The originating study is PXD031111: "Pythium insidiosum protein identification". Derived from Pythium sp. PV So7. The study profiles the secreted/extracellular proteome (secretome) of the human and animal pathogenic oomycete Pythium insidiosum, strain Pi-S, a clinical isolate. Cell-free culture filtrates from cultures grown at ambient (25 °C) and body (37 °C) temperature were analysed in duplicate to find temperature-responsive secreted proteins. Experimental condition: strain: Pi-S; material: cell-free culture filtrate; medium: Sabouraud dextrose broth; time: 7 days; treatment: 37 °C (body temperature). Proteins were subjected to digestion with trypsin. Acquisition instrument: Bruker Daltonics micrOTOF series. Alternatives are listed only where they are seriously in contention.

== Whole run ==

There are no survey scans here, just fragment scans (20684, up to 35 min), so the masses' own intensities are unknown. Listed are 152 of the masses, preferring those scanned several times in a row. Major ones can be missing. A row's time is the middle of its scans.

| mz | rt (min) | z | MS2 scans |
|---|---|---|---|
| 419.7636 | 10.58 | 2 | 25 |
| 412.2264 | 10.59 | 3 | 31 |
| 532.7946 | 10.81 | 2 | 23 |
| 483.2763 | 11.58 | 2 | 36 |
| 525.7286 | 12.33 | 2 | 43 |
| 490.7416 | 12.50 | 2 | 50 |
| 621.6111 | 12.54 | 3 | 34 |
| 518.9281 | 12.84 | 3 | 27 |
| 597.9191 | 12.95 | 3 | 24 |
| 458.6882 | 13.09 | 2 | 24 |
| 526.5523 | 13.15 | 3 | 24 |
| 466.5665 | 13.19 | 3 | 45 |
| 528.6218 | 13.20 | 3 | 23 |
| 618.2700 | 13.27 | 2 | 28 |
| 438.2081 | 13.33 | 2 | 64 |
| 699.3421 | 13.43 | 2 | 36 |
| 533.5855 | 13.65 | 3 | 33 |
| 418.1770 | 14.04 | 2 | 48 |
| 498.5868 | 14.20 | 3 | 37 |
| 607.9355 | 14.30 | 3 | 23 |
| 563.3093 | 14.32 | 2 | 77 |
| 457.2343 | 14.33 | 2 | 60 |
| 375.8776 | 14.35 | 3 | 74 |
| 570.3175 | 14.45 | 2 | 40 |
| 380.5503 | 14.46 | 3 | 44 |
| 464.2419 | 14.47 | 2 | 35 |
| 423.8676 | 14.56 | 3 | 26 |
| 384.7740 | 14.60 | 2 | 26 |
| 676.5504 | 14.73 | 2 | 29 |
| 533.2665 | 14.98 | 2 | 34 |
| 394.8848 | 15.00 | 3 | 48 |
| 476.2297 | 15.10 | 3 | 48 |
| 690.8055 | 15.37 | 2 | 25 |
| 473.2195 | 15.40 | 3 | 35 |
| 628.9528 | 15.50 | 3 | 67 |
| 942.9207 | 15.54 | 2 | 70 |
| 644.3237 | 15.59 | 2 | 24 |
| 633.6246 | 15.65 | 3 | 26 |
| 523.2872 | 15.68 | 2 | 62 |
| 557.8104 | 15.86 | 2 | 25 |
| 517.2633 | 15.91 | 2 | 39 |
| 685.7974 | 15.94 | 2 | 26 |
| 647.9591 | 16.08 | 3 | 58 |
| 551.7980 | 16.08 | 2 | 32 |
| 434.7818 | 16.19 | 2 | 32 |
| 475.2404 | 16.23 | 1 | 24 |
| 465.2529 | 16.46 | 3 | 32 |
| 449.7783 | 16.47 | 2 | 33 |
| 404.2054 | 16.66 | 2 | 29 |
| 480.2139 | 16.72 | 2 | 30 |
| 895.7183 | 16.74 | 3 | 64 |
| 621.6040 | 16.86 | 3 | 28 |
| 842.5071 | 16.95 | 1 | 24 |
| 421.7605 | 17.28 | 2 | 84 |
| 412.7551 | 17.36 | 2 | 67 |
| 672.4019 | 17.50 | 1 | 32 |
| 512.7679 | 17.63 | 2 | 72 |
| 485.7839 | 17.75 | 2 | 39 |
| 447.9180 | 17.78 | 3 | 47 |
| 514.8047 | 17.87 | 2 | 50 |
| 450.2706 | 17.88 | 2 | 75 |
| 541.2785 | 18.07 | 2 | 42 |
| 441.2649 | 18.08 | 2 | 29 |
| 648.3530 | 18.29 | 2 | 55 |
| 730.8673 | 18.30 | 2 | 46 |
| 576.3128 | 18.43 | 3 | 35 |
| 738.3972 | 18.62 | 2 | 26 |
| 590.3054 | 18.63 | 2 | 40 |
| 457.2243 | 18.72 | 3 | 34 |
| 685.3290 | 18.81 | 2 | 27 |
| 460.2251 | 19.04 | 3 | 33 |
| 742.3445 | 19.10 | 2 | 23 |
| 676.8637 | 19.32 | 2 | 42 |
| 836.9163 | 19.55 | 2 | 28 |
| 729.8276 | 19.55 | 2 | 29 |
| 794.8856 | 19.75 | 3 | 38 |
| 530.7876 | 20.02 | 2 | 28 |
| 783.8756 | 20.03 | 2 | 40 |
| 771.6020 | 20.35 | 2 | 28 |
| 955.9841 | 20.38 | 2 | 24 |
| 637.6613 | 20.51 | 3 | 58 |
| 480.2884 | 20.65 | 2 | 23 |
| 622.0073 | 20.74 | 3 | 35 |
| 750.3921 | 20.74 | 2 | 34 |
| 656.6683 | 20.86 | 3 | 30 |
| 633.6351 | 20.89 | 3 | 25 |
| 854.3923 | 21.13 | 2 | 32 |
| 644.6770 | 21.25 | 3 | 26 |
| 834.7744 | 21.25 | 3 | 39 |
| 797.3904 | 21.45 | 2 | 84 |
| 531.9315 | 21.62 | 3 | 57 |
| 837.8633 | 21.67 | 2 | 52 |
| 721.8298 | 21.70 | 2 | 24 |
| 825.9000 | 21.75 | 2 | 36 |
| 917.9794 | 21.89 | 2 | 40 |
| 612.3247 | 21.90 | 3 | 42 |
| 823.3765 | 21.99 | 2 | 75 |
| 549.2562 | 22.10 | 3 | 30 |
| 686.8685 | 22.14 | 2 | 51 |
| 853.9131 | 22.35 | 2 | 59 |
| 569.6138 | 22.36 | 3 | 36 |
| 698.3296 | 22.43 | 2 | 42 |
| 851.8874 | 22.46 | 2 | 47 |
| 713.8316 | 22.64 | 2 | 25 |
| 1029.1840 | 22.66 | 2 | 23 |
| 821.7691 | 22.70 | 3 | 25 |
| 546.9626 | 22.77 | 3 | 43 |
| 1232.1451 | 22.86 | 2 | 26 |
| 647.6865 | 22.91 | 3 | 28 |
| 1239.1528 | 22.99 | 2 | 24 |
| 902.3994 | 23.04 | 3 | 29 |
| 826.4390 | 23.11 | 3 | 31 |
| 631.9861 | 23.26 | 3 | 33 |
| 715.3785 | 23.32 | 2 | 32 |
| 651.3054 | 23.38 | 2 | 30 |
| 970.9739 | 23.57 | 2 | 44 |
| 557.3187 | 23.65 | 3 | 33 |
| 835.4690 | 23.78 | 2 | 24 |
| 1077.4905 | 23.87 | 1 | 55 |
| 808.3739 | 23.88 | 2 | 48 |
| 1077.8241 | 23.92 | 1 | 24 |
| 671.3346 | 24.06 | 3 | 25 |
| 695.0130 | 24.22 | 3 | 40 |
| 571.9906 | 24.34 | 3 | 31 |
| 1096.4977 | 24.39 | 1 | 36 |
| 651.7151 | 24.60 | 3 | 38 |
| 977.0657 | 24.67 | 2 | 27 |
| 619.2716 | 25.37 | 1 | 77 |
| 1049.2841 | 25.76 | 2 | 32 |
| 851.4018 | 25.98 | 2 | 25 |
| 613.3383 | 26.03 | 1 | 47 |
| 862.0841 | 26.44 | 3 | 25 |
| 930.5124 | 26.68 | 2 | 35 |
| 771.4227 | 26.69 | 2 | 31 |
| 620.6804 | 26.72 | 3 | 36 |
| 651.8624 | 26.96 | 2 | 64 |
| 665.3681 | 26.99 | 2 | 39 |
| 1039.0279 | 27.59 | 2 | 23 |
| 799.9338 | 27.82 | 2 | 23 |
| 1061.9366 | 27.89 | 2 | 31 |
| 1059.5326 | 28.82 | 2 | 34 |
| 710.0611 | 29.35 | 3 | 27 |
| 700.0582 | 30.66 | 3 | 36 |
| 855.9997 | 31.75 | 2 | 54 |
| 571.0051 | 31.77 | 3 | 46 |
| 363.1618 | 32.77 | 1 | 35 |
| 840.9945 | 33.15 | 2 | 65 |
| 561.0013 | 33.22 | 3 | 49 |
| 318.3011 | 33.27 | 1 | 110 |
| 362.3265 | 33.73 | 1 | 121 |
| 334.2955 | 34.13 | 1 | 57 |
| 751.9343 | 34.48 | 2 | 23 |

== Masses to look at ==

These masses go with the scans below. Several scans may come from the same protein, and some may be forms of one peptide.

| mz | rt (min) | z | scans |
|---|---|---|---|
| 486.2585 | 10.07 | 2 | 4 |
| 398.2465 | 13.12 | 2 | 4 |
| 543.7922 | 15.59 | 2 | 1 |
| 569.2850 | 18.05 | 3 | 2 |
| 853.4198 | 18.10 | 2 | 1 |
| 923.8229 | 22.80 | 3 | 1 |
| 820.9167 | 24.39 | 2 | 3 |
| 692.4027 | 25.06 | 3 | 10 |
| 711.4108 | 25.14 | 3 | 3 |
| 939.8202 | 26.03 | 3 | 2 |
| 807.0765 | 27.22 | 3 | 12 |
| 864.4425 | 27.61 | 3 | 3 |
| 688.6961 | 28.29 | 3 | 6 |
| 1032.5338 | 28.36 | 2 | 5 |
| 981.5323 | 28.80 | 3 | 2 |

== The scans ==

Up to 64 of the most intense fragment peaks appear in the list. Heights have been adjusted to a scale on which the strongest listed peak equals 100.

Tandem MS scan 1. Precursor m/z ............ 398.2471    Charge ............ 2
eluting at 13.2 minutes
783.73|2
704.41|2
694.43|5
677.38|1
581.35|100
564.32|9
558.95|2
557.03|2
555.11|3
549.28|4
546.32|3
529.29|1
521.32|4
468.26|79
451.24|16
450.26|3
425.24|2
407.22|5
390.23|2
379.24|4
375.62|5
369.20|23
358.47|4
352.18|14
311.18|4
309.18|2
Best hit: TLIVGHR [99%]
From: glycerophosphodiester phosphodiesterase (P43SY_005194, A0AAD5LMX6, Pythium insidiosum)
Interpreted peaks:
783.73|2 = unassigned
704.41|2 = unassigned
694.43|5 = y6
677.38|1 = unassigned
581.35|100 = y5
564.32|9 = y5-NH3
558.95|2 = unassigned
557.03|2 = unassigned
555.11|3 = unassigned
549.28|4 = unassigned
546.32|3 = unassigned
529.29|1 = unassigned
521.32|4 = unassigned
468.26|79 = y4
451.24|16 = y4-NH3
450.26|3 = unassigned
425.24|2 = unassigned
407.22|5 = unassigned
390.23|2 = unassigned
379.24|4 = unassigned
375.62|5 = unassigned
369.20|23 = y3
358.47|4 = unassigned
352.18|14 = y3-NH3
311.18|4 = unassigned
309.18|2 = unassigned

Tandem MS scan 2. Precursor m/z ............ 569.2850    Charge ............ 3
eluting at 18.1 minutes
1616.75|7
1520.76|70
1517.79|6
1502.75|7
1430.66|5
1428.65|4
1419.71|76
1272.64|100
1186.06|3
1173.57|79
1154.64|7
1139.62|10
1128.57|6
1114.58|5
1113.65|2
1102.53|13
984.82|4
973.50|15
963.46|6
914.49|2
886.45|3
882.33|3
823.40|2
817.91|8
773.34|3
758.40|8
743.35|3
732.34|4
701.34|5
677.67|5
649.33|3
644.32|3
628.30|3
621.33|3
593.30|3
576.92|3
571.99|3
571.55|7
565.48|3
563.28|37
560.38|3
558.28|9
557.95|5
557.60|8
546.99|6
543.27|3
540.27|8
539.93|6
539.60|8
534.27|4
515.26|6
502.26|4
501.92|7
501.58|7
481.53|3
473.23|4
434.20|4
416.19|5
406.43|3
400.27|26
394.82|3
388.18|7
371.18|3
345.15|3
Best hit: unidentified

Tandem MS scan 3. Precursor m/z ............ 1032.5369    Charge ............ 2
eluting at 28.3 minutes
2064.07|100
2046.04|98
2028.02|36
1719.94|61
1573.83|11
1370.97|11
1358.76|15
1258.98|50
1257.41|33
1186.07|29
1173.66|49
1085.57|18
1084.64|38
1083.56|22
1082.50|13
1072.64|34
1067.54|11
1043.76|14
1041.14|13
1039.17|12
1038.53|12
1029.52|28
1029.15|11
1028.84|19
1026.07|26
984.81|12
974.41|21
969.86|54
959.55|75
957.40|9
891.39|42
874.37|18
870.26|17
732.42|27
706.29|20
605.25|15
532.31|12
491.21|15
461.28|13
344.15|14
Best hit: DDLFNTNATIVQSLATAAAK [99%]
From: Malate dehydrogenase (P43SY_008610, A0AAD5LJL8, Pythium insidiosum)
Interpreted peaks:
2064.07|100 = unassigned
2046.04|98 = unassigned
2028.02|36 = unassigned
1719.94|61 = unassigned
1573.83|11 = y16
1370.97|11 = unassigned
1358.76|15 = y14
1258.98|50 = unassigned
1257.41|33 = unassigned
1186.07|29 = unassigned
1173.66|49 = y12
1085.57|18 = unassigned
1084.64|38 = unassigned
1083.56|22 = unassigned
1082.50|13 = unassigned
1072.64|34 = y11
1067.54|11 = unassigned
1043.76|14 = unassigned
1041.14|13 = unassigned
1039.17|12 = unassigned
1038.53|12 = unassigned
1029.52|28 = unassigned
1029.15|11 = unassigned
1028.84|19 = unassigned
1026.07|26 = unassigned
984.81|12 = unassigned
974.41|21 = b9-H2O
969.86|54 = unassigned
959.55|75 = y10
957.40|9 = unassigned
891.39|42 = b8
874.37|18 = b8-NH3
870.26|17 = unassigned
732.42|27 = y8
706.29|20 = b6
605.25|15 = b5
532.31|12 = y6
491.21|15 = b4
461.28|13 = y5
344.15|14 = b3

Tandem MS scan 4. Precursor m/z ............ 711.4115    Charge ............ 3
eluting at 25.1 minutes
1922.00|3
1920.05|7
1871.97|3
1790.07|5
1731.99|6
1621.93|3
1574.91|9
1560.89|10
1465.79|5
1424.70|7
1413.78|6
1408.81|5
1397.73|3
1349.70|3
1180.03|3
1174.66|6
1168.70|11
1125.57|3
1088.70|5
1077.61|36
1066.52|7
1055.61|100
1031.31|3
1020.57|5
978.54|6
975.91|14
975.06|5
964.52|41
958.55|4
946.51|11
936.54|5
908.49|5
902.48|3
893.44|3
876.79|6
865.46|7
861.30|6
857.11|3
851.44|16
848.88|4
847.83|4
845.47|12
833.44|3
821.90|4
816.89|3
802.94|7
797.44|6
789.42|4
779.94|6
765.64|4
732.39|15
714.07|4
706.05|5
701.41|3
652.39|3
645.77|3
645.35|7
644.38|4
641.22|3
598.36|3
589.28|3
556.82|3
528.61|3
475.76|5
Best hit: (cam)-VIGGHAGTTILPLLSQLEGAK [25%]; else VIGGH(cam)AGTTILPLLSQLEGAK [10%]
Same sequence; the site is what is uncertain.
From: Malate dehydrogenase (P43SY_008610, A0AAD5LJL8, Pythium insidiosum), if the peptide is right
Interpreted peaks (first sequence):
1922.00|3 = unassigned
1920.05|7 = unassigned
1871.97|3 = unassigned
1790.07|5 = unassigned
1731.99|6 = y17-NH3
1621.93|3 = unassigned
1574.91|9 = unassigned
1560.89|10 = unassigned
1465.79|5 = unassigned
1424.70|7 = unassigned
1413.78|6 = unassigned
1408.81|5 = unassigned
1397.73|3 = unassigned
1349.70|3 = unassigned
1180.03|3 = unassigned
1174.66|6 = b12
1168.70|11 = y11
1125.57|3 = unassigned
1088.70|5 = unassigned
1077.61|36 = b11
1066.52|7 = unassigned
1055.61|100 = y10
1031.31|3 = unassigned
1020.57|5 = unassigned
978.54|6 = unassigned
975.91|14 = unassigned
975.06|5 = unassigned
964.52|41 = b10
958.55|4 = y9
946.51|11 = b10-H2O
936.54|5 = unassigned
908.49|5 = unassigned
902.48|3 = unassigned
893.44|3 = unassigned
876.79|6 = unassigned
865.46|7 = unassigned
861.30|6 = unassigned
857.11|3 = unassigned
851.44|16 = b9
848.88|4 = unassigned
847.83|4 = unassigned
845.47|12 = y8
833.44|3 = b9-H2O
821.90|4 = unassigned
816.89|3 = unassigned
802.94|7 = unassigned
797.44|6 = unassigned
789.42|4 = unassigned
779.94|6 = unassigned
765.64|4 = unassigned
732.39|15 = y7
714.07|4 = unassigned
706.05|5 = unassigned
701.41|3 = unassigned
652.39|3 = unassigned
645.77|3 = unassigned
645.35|7 = y6
644.38|4 = b13++
641.22|3 = unassigned
598.36|3 = unassigned
589.28|3 = unassigned
556.82|3 = unassigned
528.61|3 = unassigned
475.76|5 = unassigned

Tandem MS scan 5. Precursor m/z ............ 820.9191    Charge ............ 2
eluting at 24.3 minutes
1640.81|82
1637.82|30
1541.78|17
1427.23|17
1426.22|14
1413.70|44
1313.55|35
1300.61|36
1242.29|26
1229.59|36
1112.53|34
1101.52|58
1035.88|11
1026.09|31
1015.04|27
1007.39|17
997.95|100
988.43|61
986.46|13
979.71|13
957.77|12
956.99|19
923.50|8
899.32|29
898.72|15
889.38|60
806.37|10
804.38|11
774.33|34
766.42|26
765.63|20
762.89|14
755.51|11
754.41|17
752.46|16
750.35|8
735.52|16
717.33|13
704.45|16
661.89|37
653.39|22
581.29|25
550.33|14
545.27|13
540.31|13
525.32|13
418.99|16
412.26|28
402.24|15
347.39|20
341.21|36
Best hit: VQLAQLVDGGDWDPK [99%]
From: glycerophosphodiester phosphodiesterase (P43SY_005194, A0AAD5LMX6, Pythium insidiosum)
Interpreted peaks:
1640.81|82 = p
1637.82|30 = unassigned
1541.78|17 = y14
1427.23|17 = unassigned
1426.22|14 = unassigned
1413.70|44 = y13
1313.55|35 = unassigned
1300.61|36 = y12
1242.29|26 = unassigned
1229.59|36 = y11
1112.53|34 = unassigned
1101.52|58 = y10
1035.88|11 = unassigned
1026.09|31 = unassigned
1015.04|27 = unassigned
1007.39|17 = unassigned
997.95|100 = unassigned
988.43|61 = y9
986.46|13 = unassigned
979.71|13 = unassigned
957.77|12 = unassigned
956.99|19 = unassigned
923.50|8 = unassigned
899.32|29 = unassigned
898.72|15 = unassigned
889.38|60 = y8
806.37|10 = unassigned
804.38|11 = unassigned
774.33|34 = y7
766.42|26 = unassigned
765.63|20 = unassigned
762.89|14 = unassigned
755.51|11 = unassigned
754.41|17 = unassigned
752.46|16 = b7
750.35|8 = unassigned
735.52|16 = unassigned
717.33|13 = y6
704.45|16 = unassigned
661.89|37 = unassigned
653.39|22 = b6
581.29|25 = unassigned
550.33|14 = unassigned
545.27|13 = y4
540.31|13 = b5
525.32|13 = unassigned
418.99|16 = unassigned
412.26|28 = b4
402.24|15 = unassigned
347.39|20 = unassigned
341.21|36 = b3

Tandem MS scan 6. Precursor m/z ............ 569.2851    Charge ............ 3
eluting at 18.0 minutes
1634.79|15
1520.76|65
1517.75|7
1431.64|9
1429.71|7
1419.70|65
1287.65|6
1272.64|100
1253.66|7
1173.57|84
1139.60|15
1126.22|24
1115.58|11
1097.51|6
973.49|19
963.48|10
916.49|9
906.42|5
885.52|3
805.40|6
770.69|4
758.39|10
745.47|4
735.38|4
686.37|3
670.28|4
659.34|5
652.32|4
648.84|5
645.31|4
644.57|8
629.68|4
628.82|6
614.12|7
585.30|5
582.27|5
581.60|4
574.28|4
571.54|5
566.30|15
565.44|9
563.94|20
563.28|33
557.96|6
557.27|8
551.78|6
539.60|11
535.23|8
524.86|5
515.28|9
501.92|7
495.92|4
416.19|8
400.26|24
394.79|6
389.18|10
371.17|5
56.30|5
Best hit: not identified

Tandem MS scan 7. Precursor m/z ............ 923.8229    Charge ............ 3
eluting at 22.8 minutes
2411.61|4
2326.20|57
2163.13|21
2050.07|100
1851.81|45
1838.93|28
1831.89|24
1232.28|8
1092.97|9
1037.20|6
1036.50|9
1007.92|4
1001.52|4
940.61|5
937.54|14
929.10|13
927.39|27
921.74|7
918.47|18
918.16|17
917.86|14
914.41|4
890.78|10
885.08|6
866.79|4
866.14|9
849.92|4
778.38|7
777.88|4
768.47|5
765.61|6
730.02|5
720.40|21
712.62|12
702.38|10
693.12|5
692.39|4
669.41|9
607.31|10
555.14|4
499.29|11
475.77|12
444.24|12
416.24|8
Best hit: TATGIYLPDADVKQNEGEVVAVGPGLR [60%]
From: t-SNARE coiled-coil homology domain-containing protein (P43SY_009761, A0AAD5LMK5, Pythium insidiosum), if the peptide is right
Interpreted peaks:
2411.61|4 = unassigned
2326.20|57 = y22
2163.13|21 = y21
2050.07|100 = y20
1851.81|45 = unassigned
1838.93|28 = unassigned
1831.89|24 = unassigned
1232.28|8 = unassigned
1092.97|9 = unassigned
1037.20|6 = unassigned
1036.50|9 = unassigned
1007.92|4 = unassigned
1001.52|4 = unassigned
940.61|5 = unassigned
937.54|14 = unassigned
929.10|13 = unassigned
927.39|27 = unassigned
921.74|7 = unassigned
918.47|18 = unassigned
918.16|17 = p-NH3+++
917.86|14 = unassigned
914.41|4 = unassigned
890.78|10 = unassigned
885.08|6 = unassigned
866.79|4 = unassigned
866.14|9 = unassigned
849.92|4 = b16-H2O++
778.38|7 = unassigned
777.88|4 = unassigned
768.47|5 = y8
765.61|6 = unassigned
730.02|5 = unassigned
720.40|21 = b7
712.62|12 = unassigned
702.38|10 = b7-H2O
693.12|5 = unassigned
692.39|4 = unassigned
669.41|9 = y7
607.31|10 = b6
555.14|4 = unassigned
499.29|11 = y5
475.77|12 = unassigned
444.24|12 = b5
416.24|8 = unassigned

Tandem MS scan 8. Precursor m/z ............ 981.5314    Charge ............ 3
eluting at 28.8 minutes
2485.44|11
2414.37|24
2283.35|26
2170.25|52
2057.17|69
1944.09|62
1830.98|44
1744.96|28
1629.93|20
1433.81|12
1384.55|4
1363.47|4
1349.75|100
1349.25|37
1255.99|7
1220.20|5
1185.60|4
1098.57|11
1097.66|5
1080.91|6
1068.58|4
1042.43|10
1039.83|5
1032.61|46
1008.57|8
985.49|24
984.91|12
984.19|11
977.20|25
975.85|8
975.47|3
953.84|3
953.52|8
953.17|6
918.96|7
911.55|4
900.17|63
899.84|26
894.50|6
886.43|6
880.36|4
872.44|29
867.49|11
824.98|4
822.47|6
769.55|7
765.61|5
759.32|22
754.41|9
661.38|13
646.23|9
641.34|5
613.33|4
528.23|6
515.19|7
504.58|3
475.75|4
Best hit: AC(cam)PEAMLLIISNPVNSTVPIVAETFKK [90%]
From: Malate dehydrogenase (P43SY_008610, A0AAD5LJL8, Pythium insidiosum)
Interpreted peaks:
2485.44|11 = y23
2414.37|24 = y22
2283.35|26 = y21
2170.25|52 = y20
2057.17|69 = y19
1944.09|62 = y18
1830.98|44 = y17
1744.96|28 = unassigned
1629.93|20 = y15
1433.81|12 = y13
1384.55|4 = unassigned
1363.47|4 = unassigned
1349.75|100 = unassigned
1349.25|37 = unassigned
1255.99|7 = unassigned
1220.20|5 = unassigned
1185.60|4 = unassigned
1098.57|11 = unassigned
1097.66|5 = unassigned
1080.91|6 = unassigned
1068.58|4 = unassigned
1042.43|10 = unassigned
1039.83|5 = unassigned
1032.61|46 = y9
1008.57|8 = unassigned
985.49|24 = unassigned
984.91|12 = unassigned
984.19|11 = unassigned
977.20|25 = unassigned
975.85|8 = p-NH3+++
975.47|3 = unassigned
953.84|3 = unassigned
953.52|8 = unassigned
953.17|6 = unassigned
918.96|7 = unassigned
911.55|4 = unassigned
900.17|63 = unassigned
899.84|26 = unassigned
894.50|6 = unassigned
886.43|6 = b8
880.36|4 = unassigned
872.44|29 = unassigned
867.49|11 = unassigned
824.98|4 = unassigned
822.47|6 = y7
769.55|7 = unassigned
765.61|5 = unassigned
759.32|22 = unassigned
754.41|9 = unassigned
661.38|13 = unassigned
646.23|9 = unassigned
641.34|5 = unassigned
613.33|4 = unassigned
528.23|6 = unassigned
515.19|7 = unassigned
504.58|3 = unassigned
475.75|4 = unassigned

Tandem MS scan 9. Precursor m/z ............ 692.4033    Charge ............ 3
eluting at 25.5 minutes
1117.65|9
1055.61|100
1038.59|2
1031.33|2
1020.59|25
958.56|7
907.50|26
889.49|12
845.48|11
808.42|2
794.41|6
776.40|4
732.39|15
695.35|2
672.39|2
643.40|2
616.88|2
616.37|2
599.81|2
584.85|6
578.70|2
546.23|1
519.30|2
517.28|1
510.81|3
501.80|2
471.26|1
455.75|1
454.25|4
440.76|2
Best hit: VIGGHAGTTILPLLSQLEGAK [90%]
From: Malate dehydrogenase (P43SY_008610, A0AAD5LJL8, Pythium insidiosum)
Interpreted peaks:
1117.65|9 = b12
1055.61|100 = y10
1038.59|2 = y10-NH3
1031.33|2 = unassigned
1020.59|25 = b11
958.56|7 = y9
907.50|26 = b10
889.49|12 = b10-H2O
845.48|11 = y8
808.42|2 = unassigned
794.41|6 = b9
776.40|4 = b9-H2O
732.39|15 = y7
695.35|2 = unassigned
672.39|2 = b14++
643.40|2 = unassigned
616.88|2 = unassigned
616.37|2 = unassigned
599.81|2 = unassigned
584.85|6 = y11++
578.70|2 = unassigned
546.23|1 = unassigned
519.30|2 = y10-H2O++
517.28|1 = b6-H2O
510.81|3 = unassigned
501.80|2 = b11-H2O++
471.26|1 = y9-NH3++
455.75|1 = unassigned
454.25|4 = b10++
440.76|2 = unassigned

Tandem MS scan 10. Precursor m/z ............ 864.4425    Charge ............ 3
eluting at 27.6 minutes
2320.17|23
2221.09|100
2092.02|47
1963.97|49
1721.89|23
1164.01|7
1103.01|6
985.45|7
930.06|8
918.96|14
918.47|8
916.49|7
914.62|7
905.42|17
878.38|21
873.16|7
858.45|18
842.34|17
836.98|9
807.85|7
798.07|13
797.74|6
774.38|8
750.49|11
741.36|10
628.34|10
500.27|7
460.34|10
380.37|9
Best hit: LSAVEQQNFDEMIVDLEKQINK [90%]
From: Malate dehydrogenase (P43SY_008610, A0AAD5LJL8, Pythium insidiosum)
Interpreted peaks:
2320.17|23 = y19
2221.09|100 = y18
2092.02|47 = y17
1963.97|49 = y16
1721.89|23 = y14
1164.01|7 = unassigned
1103.01|6 = unassigned
985.45|7 = unassigned
930.06|8 = unassigned
918.96|14 = y15++ isotope
918.47|8 = y15++
916.49|7 = unassigned
914.62|7 = unassigned
905.42|17 = unassigned
878.38|21 = unassigned
873.16|7 = unassigned
858.45|18 = p-H2O+++
842.34|17 = unassigned
836.98|9 = unassigned
807.85|7 = unassigned
798.07|13 = y20+++ isotope
797.74|6 = y20+++
774.38|8 = unassigned
750.49|11 = unassigned
741.36|10 = unassigned
628.34|10 = b6
500.27|7 = b5
460.34|10 = unassigned
380.37|9 = unassigned

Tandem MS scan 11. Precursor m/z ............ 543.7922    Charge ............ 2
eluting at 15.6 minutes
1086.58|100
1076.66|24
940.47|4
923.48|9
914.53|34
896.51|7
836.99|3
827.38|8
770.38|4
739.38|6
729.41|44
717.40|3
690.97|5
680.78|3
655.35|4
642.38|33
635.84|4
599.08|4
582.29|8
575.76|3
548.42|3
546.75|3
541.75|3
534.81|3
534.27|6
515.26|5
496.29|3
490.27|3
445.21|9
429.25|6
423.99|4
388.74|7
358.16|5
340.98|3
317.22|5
Best hit: GDGKSPLDGLK [99%]
From: Uncharacterized protein (P43SY_001271, A0AAD5LBP2, Pythium insidiosum)
Interpreted peaks:
1086.58|100 = unassigned
1076.66|24 = unassigned
940.47|4 = b10
923.48|9 = unassigned
914.53|34 = y9
896.51|7 = y9-H2O
836.99|3 = unassigned
827.38|8 = b9
770.38|4 = b8
739.38|6 = unassigned
729.41|44 = y7
717.40|3 = unassigned
690.97|5 = unassigned
680.78|3 = unassigned
655.35|4 = b7
642.38|33 = y6
635.84|4 = unassigned
599.08|4 = unassigned
582.29|8 = unassigned
575.76|3 = unassigned
548.42|3 = unassigned
546.75|3 = unassigned
541.75|3 = unassigned
534.81|3 = unassigned
534.27|6 = unassigned
515.26|5 = unassigned
496.29|3 = unassigned
490.27|3 = unassigned
445.21|9 = b5
429.25|6 = y8++
423.99|4 = unassigned
388.74|7 = unassigned
358.16|5 = unassigned
340.98|3 = unassigned
317.22|5 = y3

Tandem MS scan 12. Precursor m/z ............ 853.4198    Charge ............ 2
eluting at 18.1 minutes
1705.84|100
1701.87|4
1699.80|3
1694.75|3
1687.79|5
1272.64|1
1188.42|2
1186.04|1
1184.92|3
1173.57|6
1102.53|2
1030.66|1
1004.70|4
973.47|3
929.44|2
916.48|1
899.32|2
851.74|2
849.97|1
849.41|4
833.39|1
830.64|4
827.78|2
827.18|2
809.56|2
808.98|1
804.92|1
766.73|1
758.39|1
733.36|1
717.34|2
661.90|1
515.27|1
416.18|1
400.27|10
Best hit: not identified

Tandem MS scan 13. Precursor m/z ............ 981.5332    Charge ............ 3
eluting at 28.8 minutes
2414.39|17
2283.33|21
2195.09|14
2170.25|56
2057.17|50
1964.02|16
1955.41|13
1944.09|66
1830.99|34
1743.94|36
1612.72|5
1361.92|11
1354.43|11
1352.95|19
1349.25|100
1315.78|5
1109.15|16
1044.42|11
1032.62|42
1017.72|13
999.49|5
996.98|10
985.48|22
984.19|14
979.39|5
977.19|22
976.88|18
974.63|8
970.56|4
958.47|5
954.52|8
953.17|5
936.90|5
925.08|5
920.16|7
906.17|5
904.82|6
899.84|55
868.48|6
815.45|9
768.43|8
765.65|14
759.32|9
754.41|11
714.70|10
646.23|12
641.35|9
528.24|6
Same precursor as scan 8 and at about the same time. The peaks in common include that scan's y9, y17, y18, y19, y20, y21 and y22.
Best hit: AC(cam)PEAMLLIISNPVNSTVPIVAETFKK [90%]
From: Malate dehydrogenase (P43SY_008610, A0AAD5LJL8, Pythium insidiosum)
Interpreted peaks:
2414.39|17 = y22
2283.33|21 = y21
2195.09|14 = unassigned
2170.25|56 = y20
2057.17|50 = y19
1964.02|16 = unassigned
1955.41|13 = unassigned
1944.09|66 = y18
1830.99|34 = y17
1743.94|36 = y16
1612.72|5 = unassigned
1361.92|11 = unassigned
1354.43|11 = unassigned
1352.95|19 = unassigned
1349.25|100 = unassigned
1315.78|5 = unassigned
1109.15|16 = unassigned
1044.42|11 = unassigned
1032.62|42 = y9
1017.72|13 = unassigned
999.49|5 = b9
996.98|10 = unassigned
985.48|22 = unassigned
984.19|14 = unassigned
979.39|5 = unassigned
977.19|22 = unassigned
976.88|18 = unassigned
974.63|8 = unassigned
970.56|4 = unassigned
958.47|5 = unassigned
954.52|8 = unassigned
953.17|5 = unassigned
936.90|5 = unassigned
925.08|5 = unassigned
920.16|7 = unassigned
906.17|5 = unassigned
904.82|6 = unassigned
899.84|55 = unassigned
868.48|6 = unassigned
815.45|9 = y15++
768.43|8 = unassigned
765.65|14 = unassigned
759.32|9 = unassigned
754.41|11 = unassigned
714.70|10 = unassigned
646.23|12 = unassigned
641.35|9 = unassigned
528.24|6 = unassigned

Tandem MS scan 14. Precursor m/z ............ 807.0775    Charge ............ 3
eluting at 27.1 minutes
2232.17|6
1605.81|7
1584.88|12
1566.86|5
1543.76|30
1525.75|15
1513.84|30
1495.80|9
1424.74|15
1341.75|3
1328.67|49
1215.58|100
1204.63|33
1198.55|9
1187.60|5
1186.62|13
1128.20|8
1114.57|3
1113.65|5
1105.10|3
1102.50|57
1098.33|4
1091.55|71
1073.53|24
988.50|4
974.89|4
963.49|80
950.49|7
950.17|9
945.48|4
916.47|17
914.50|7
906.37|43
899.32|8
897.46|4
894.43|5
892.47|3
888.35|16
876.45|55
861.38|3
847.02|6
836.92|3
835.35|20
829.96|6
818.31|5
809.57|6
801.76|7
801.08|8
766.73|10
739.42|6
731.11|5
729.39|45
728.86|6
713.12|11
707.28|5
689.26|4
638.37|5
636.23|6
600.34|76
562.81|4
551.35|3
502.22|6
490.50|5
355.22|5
Best hit: YGWNDAQAPVIIQSFEPTNLR [99%]
From: glycerophosphodiester phosphodiesterase (P43SY_005194, A0AAD5LMX6, Pythium insidiosum)
Interpreted peaks:
2232.17|6 = unassigned
1605.81|7 = unassigned
1584.88|12 = y14
1566.86|5 = y14-H2O
1543.76|30 = b14
1525.75|15 = b14-H2O
1513.84|30 = y13
1495.80|9 = unassigned
1424.74|15 = unassigned
1341.75|3 = unassigned
1328.67|49 = b12
1215.58|100 = b11
1204.63|33 = y10
1198.55|9 = b11-NH3
1187.60|5 = y10-NH3
1186.62|13 = y10-H2O
1128.20|8 = unassigned
1114.57|3 = unassigned
1113.65|5 = unassigned
1105.10|3 = unassigned
1102.50|57 = b10
1098.33|4 = unassigned
1091.55|71 = y9
1073.53|24 = y9-H2O
988.50|4 = unassigned
974.89|4 = unassigned
963.49|80 = y8
950.49|7 = unassigned
950.17|9 = unassigned
945.48|4 = y8-H2O
916.47|17 = unassigned
914.50|7 = unassigned
906.37|43 = b8
899.32|8 = unassigned
897.46|4 = unassigned
894.43|5 = unassigned
892.47|3 = unassigned
888.35|16 = unassigned
876.45|55 = y7
861.38|3 = unassigned
847.02|6 = unassigned
836.92|3 = unassigned
835.35|20 = b7
829.96|6 = unassigned
818.31|5 = b7-NH3
809.57|6 = unassigned
801.76|7 = unassigned
801.08|8 = p-H2O+++
766.73|10 = unassigned
739.42|6 = unassigned
731.11|5 = unassigned
729.39|45 = y6
728.86|6 = unassigned
713.12|11 = unassigned
707.28|5 = b6
689.26|4 = b6-H2O
638.37|5 = unassigned
636.23|6 = unassigned
600.34|76 = y5
562.81|4 = unassigned
551.35|3 = internal-PVIIQ
502.22|6 = unassigned
490.50|5 = unassigned
355.22|5 = unassigned

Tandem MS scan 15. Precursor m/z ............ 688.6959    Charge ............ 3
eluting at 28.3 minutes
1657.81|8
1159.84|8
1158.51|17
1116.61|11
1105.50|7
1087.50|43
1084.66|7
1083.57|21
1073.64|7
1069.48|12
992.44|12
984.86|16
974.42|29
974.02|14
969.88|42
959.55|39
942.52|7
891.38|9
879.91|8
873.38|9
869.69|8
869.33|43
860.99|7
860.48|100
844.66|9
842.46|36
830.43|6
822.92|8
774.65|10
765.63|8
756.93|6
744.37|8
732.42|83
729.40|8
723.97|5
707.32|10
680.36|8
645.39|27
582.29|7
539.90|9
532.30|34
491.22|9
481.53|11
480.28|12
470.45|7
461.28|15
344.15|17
Same neutral mass as scan 3, at another charge and at about the same time. Shared peaks include that scan's b3, b8, y5, y6, y8 and y10.
Best hit: DDLFNTNATIVQSLATAAAK [99%]
From: Malate dehydrogenase (P43SY_008610, A0AAD5LJL8, Pythium insidiosum)
Interpreted peaks:
1657.81|8 = unassigned
1159.84|8 = unassigned
1158.51|17 = unassigned
1116.61|11 = unassigned
1105.50|7 = b10
1087.50|43 = b10-H2O
1084.66|7 = unassigned
1083.57|21 = unassigned
1073.64|7 = unassigned
1069.48|12 = unassigned
992.44|12 = b9
984.86|16 = unassigned
974.42|29 = b9-H2O
974.02|14 = unassigned
969.88|42 = unassigned
959.55|39 = y10
942.52|7 = y10-NH3
891.38|9 = b8
879.91|8 = unassigned
873.38|9 = b8-H2O
869.69|8 = unassigned
869.33|43 = unassigned
860.99|7 = unassigned
860.48|100 = y9
844.66|9 = unassigned
842.46|36 = y9-H2O
830.43|6 = unassigned
822.92|8 = unassigned
774.65|10 = unassigned
765.63|8 = unassigned
756.93|6 = unassigned
744.37|8 = unassigned
732.42|83 = y8
729.40|8 = unassigned
723.97|5 = unassigned
707.32|10 = unassigned
680.36|8 = unassigned
645.39|27 = y7
582.29|7 = unassigned
539.90|9 = unassigned
532.30|34 = y6
491.22|9 = b4
481.53|11 = unassigned
480.28|12 = y10++
470.45|7 = unassigned
461.28|15 = y5
344.15|17 = b3

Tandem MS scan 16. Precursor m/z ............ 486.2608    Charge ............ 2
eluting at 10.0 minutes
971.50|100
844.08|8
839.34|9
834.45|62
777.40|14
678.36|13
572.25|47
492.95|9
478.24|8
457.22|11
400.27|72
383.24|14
Best hit: HGVYDPKR [99%]
From: Malate dehydrogenase (P43SY_008610, A0AAD5LJL8, Pythium insidiosum)
Interpreted peaks:
971.50|100 = p
844.08|8 = unassigned
839.34|9 = unassigned
834.45|62 = y7
777.40|14 = unassigned
678.36|13 = y5
572.25|47 = b5
492.95|9 = unassigned
478.24|8 = unassigned
457.22|11 = b4
400.27|72 = y3
383.24|14 = y3-NH3

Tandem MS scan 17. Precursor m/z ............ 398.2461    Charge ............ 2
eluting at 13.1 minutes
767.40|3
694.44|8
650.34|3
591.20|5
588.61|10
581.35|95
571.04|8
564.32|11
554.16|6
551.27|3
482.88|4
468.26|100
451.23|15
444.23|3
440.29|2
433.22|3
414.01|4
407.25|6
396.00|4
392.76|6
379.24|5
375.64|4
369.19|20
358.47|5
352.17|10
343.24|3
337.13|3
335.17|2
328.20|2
Same precursor as scan 1 and at about the same time. Recurring here: scan 1's y3, y4, y5 and y6.
Best hit: TLIVGHR [99%]
From: glycerophosphodiester phosphodiesterase (P43SY_005194, A0AAD5LMX6, Pythium insidiosum)
Interpreted peaks:
767.40|3 = unassigned
694.44|8 = y6
650.34|3 = unassigned
591.20|5 = unassigned
588.61|10 = unassigned
581.35|95 = y5
571.04|8 = unassigned
564.32|11 = y5-NH3
554.16|6 = unassigned
551.27|3 = unassigned
482.88|4 = unassigned
468.26|100 = y4
451.23|15 = y4-NH3
444.23|3 = unassigned
440.29|2 = unassigned
433.22|3 = unassigned
414.01|4 = unassigned
407.25|6 = unassigned
396.00|4 = unassigned
392.76|6 = unassigned
379.24|5 = unassigned
375.64|4 = unassigned
369.19|20 = y3
358.47|5 = unassigned
352.17|10 = y3-NH3
343.24|3 = unassigned
337.13|3 = unassigned
335.17|2 = unassigned
328.20|2 = unassigned

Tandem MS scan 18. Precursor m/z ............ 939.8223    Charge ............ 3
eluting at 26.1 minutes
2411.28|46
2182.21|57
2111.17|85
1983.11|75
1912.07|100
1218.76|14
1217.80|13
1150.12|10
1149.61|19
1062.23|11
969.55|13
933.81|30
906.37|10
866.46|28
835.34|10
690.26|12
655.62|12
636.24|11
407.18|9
Against scan 14, the neutral mass is about 398.23 Da heavier. Shared peaks include scan 14's b7 and b8. Moved by the same mass: that scan's y13 to 1912.07 (y16 here), y14 to 1983.11 (y17 here).
Best hit: YGWNDAQAPVIIQSFEPTNLRELR [60%]
From: glycerophosphodiester phosphodiesterase (P43SY_005194, A0AAD5LMX6, Pythium insidiosum), if the peptide is right
Interpreted peaks:
2411.28|46 = y21
2182.21|57 = y19
2111.17|85 = y18
1983.11|75 = y17
1912.07|100 = y16
1218.76|14 = unassigned
1217.80|13 = unassigned
1150.12|10 = unassigned
1149.61|19 = unassigned
1062.23|11 = unassigned
969.55|13 = unassigned
933.81|30 = p-H2O+++
906.37|10 = b8
866.46|28 = y22+++
835.34|10 = b7
690.26|12 = b6-NH3
655.62|12 = unassigned
636.24|11 = b5
407.18|9 = unassigned

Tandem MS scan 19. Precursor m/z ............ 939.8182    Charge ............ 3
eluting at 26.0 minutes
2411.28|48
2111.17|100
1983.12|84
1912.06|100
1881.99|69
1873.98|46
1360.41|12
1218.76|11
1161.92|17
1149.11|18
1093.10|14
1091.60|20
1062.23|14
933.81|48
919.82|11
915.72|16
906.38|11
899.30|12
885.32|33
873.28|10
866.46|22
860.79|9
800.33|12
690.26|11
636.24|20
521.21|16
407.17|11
Relative to scan 14, this peptide measures about 398.22 Da heavier. The peaks in common include that scan's b8. Moved by the same mass: scan 14's y13 to 1912.06 (y16 here), y14 to 1983.12 (y17 here).
Best hit: YGWNDAQAPVIIQSFEPTNLRELR [90%]
From: glycerophosphodiester phosphodiesterase (P43SY_005194, A0AAD5LMX6, Pythium insidiosum)
Interpreted peaks:
2411.28|48 = y21
2111.17|100 = y18
1983.12|84 = y17
1912.06|100 = y16
1881.99|69 = unassigned
1873.98|46 = unassigned
1360.41|12 = unassigned
1218.76|11 = unassigned
1161.92|17 = unassigned
1149.11|18 = y20++
1093.10|14 = unassigned
1091.60|20 = y19++
1062.23|14 = unassigned
933.81|48 = p-H2O+++
919.82|11 = unassigned
915.72|16 = unassigned
906.38|11 = b8
899.30|12 = unassigned
885.32|33 = unassigned
873.28|10 = unassigned
866.46|22 = y22+++
860.79|9 = unassigned
800.33|12 = unassigned
690.26|11 = b6-NH3
636.24|20 = b5
521.21|16 = b4
407.17|11 = b3

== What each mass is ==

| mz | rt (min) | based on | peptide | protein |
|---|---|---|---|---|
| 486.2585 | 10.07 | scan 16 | HGVYDPKR | Malate dehydrogenase (A0AAD5LJL8) |
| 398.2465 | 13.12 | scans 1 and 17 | TLIVGHR | glycerophosphodiester phosphodiesterase (A0AAD5LMX6) |
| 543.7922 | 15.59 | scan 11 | GDGKSPLDGLK | Uncharacterized protein (A0AAD5LBP2) |
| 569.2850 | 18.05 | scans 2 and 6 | no label | - |
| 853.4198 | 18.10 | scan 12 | no label | - |
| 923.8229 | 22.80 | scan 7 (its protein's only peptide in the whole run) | TATGIYLPDADVKQNEGEVVAVGPGLR (uncertain) | t-SNARE coiled-coil homology domain-containing protein (A0AAD5LMK5), if the peptide is right (rests on one peptide) |
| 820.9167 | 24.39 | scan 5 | VQLAQLVDGGDWDPK | glycerophosphodiester phosphodiesterase (A0AAD5LMX6) |
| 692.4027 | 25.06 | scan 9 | VIGGHAGTTILPLLSQLEGAK | Malate dehydrogenase (A0AAD5LJL8) |
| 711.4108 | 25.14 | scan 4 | (cam)-VIGGHAGTTILPLLSQLEGAK (only a guess) | Malate dehydrogenase (A0AAD5LJL8), if the peptide is right |
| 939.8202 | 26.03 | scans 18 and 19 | YGWNDAQAPVIIQSFEPTNLRELR | glycerophosphodiester phosphodiesterase (A0AAD5LMX6) |
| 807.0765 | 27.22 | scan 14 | YGWNDAQAPVIIQSFEPTNLR | glycerophosphodiester phosphodiesterase (A0AAD5LMX6) |
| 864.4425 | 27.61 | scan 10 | LSAVEQQNFDEMIVDLEKQINK | Malate dehydrogenase (A0AAD5LJL8) |
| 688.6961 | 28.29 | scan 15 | DDLFNTNATIVQSLATAAAK | Malate dehydrogenase (A0AAD5LJL8) |
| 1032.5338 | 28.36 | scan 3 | DDLFNTNATIVQSLATAAAK | Malate dehydrogenase (A0AAD5LJL8) |
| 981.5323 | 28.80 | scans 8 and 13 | AC(cam)PEAMLLIISNPVNSTVPIVAETFKK | Malate dehydrogenase (A0AAD5LJL8) |

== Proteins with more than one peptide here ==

- Scans 1, 5, 14, 17 and 19: 4 peptides of glycerophosphodiester phosphodiesterase (P43SY_005194, A0AAD5LMX6, Pythium insidiosum). These scans cover residues 62-68, 225-248 and 253-267 of its 417 residues. Scan 18 may belong here too.
- Scans 3, 8, 9, 10, 13, 15 and 16: 5 peptides of Malate dehydrogenase (P43SY_008610, A0AAD5LJL8, Pythium insidiosum). These scans cover residues 106-160, 191-211 and 315-336 of its 344 residues. Scan 4 may belong here too.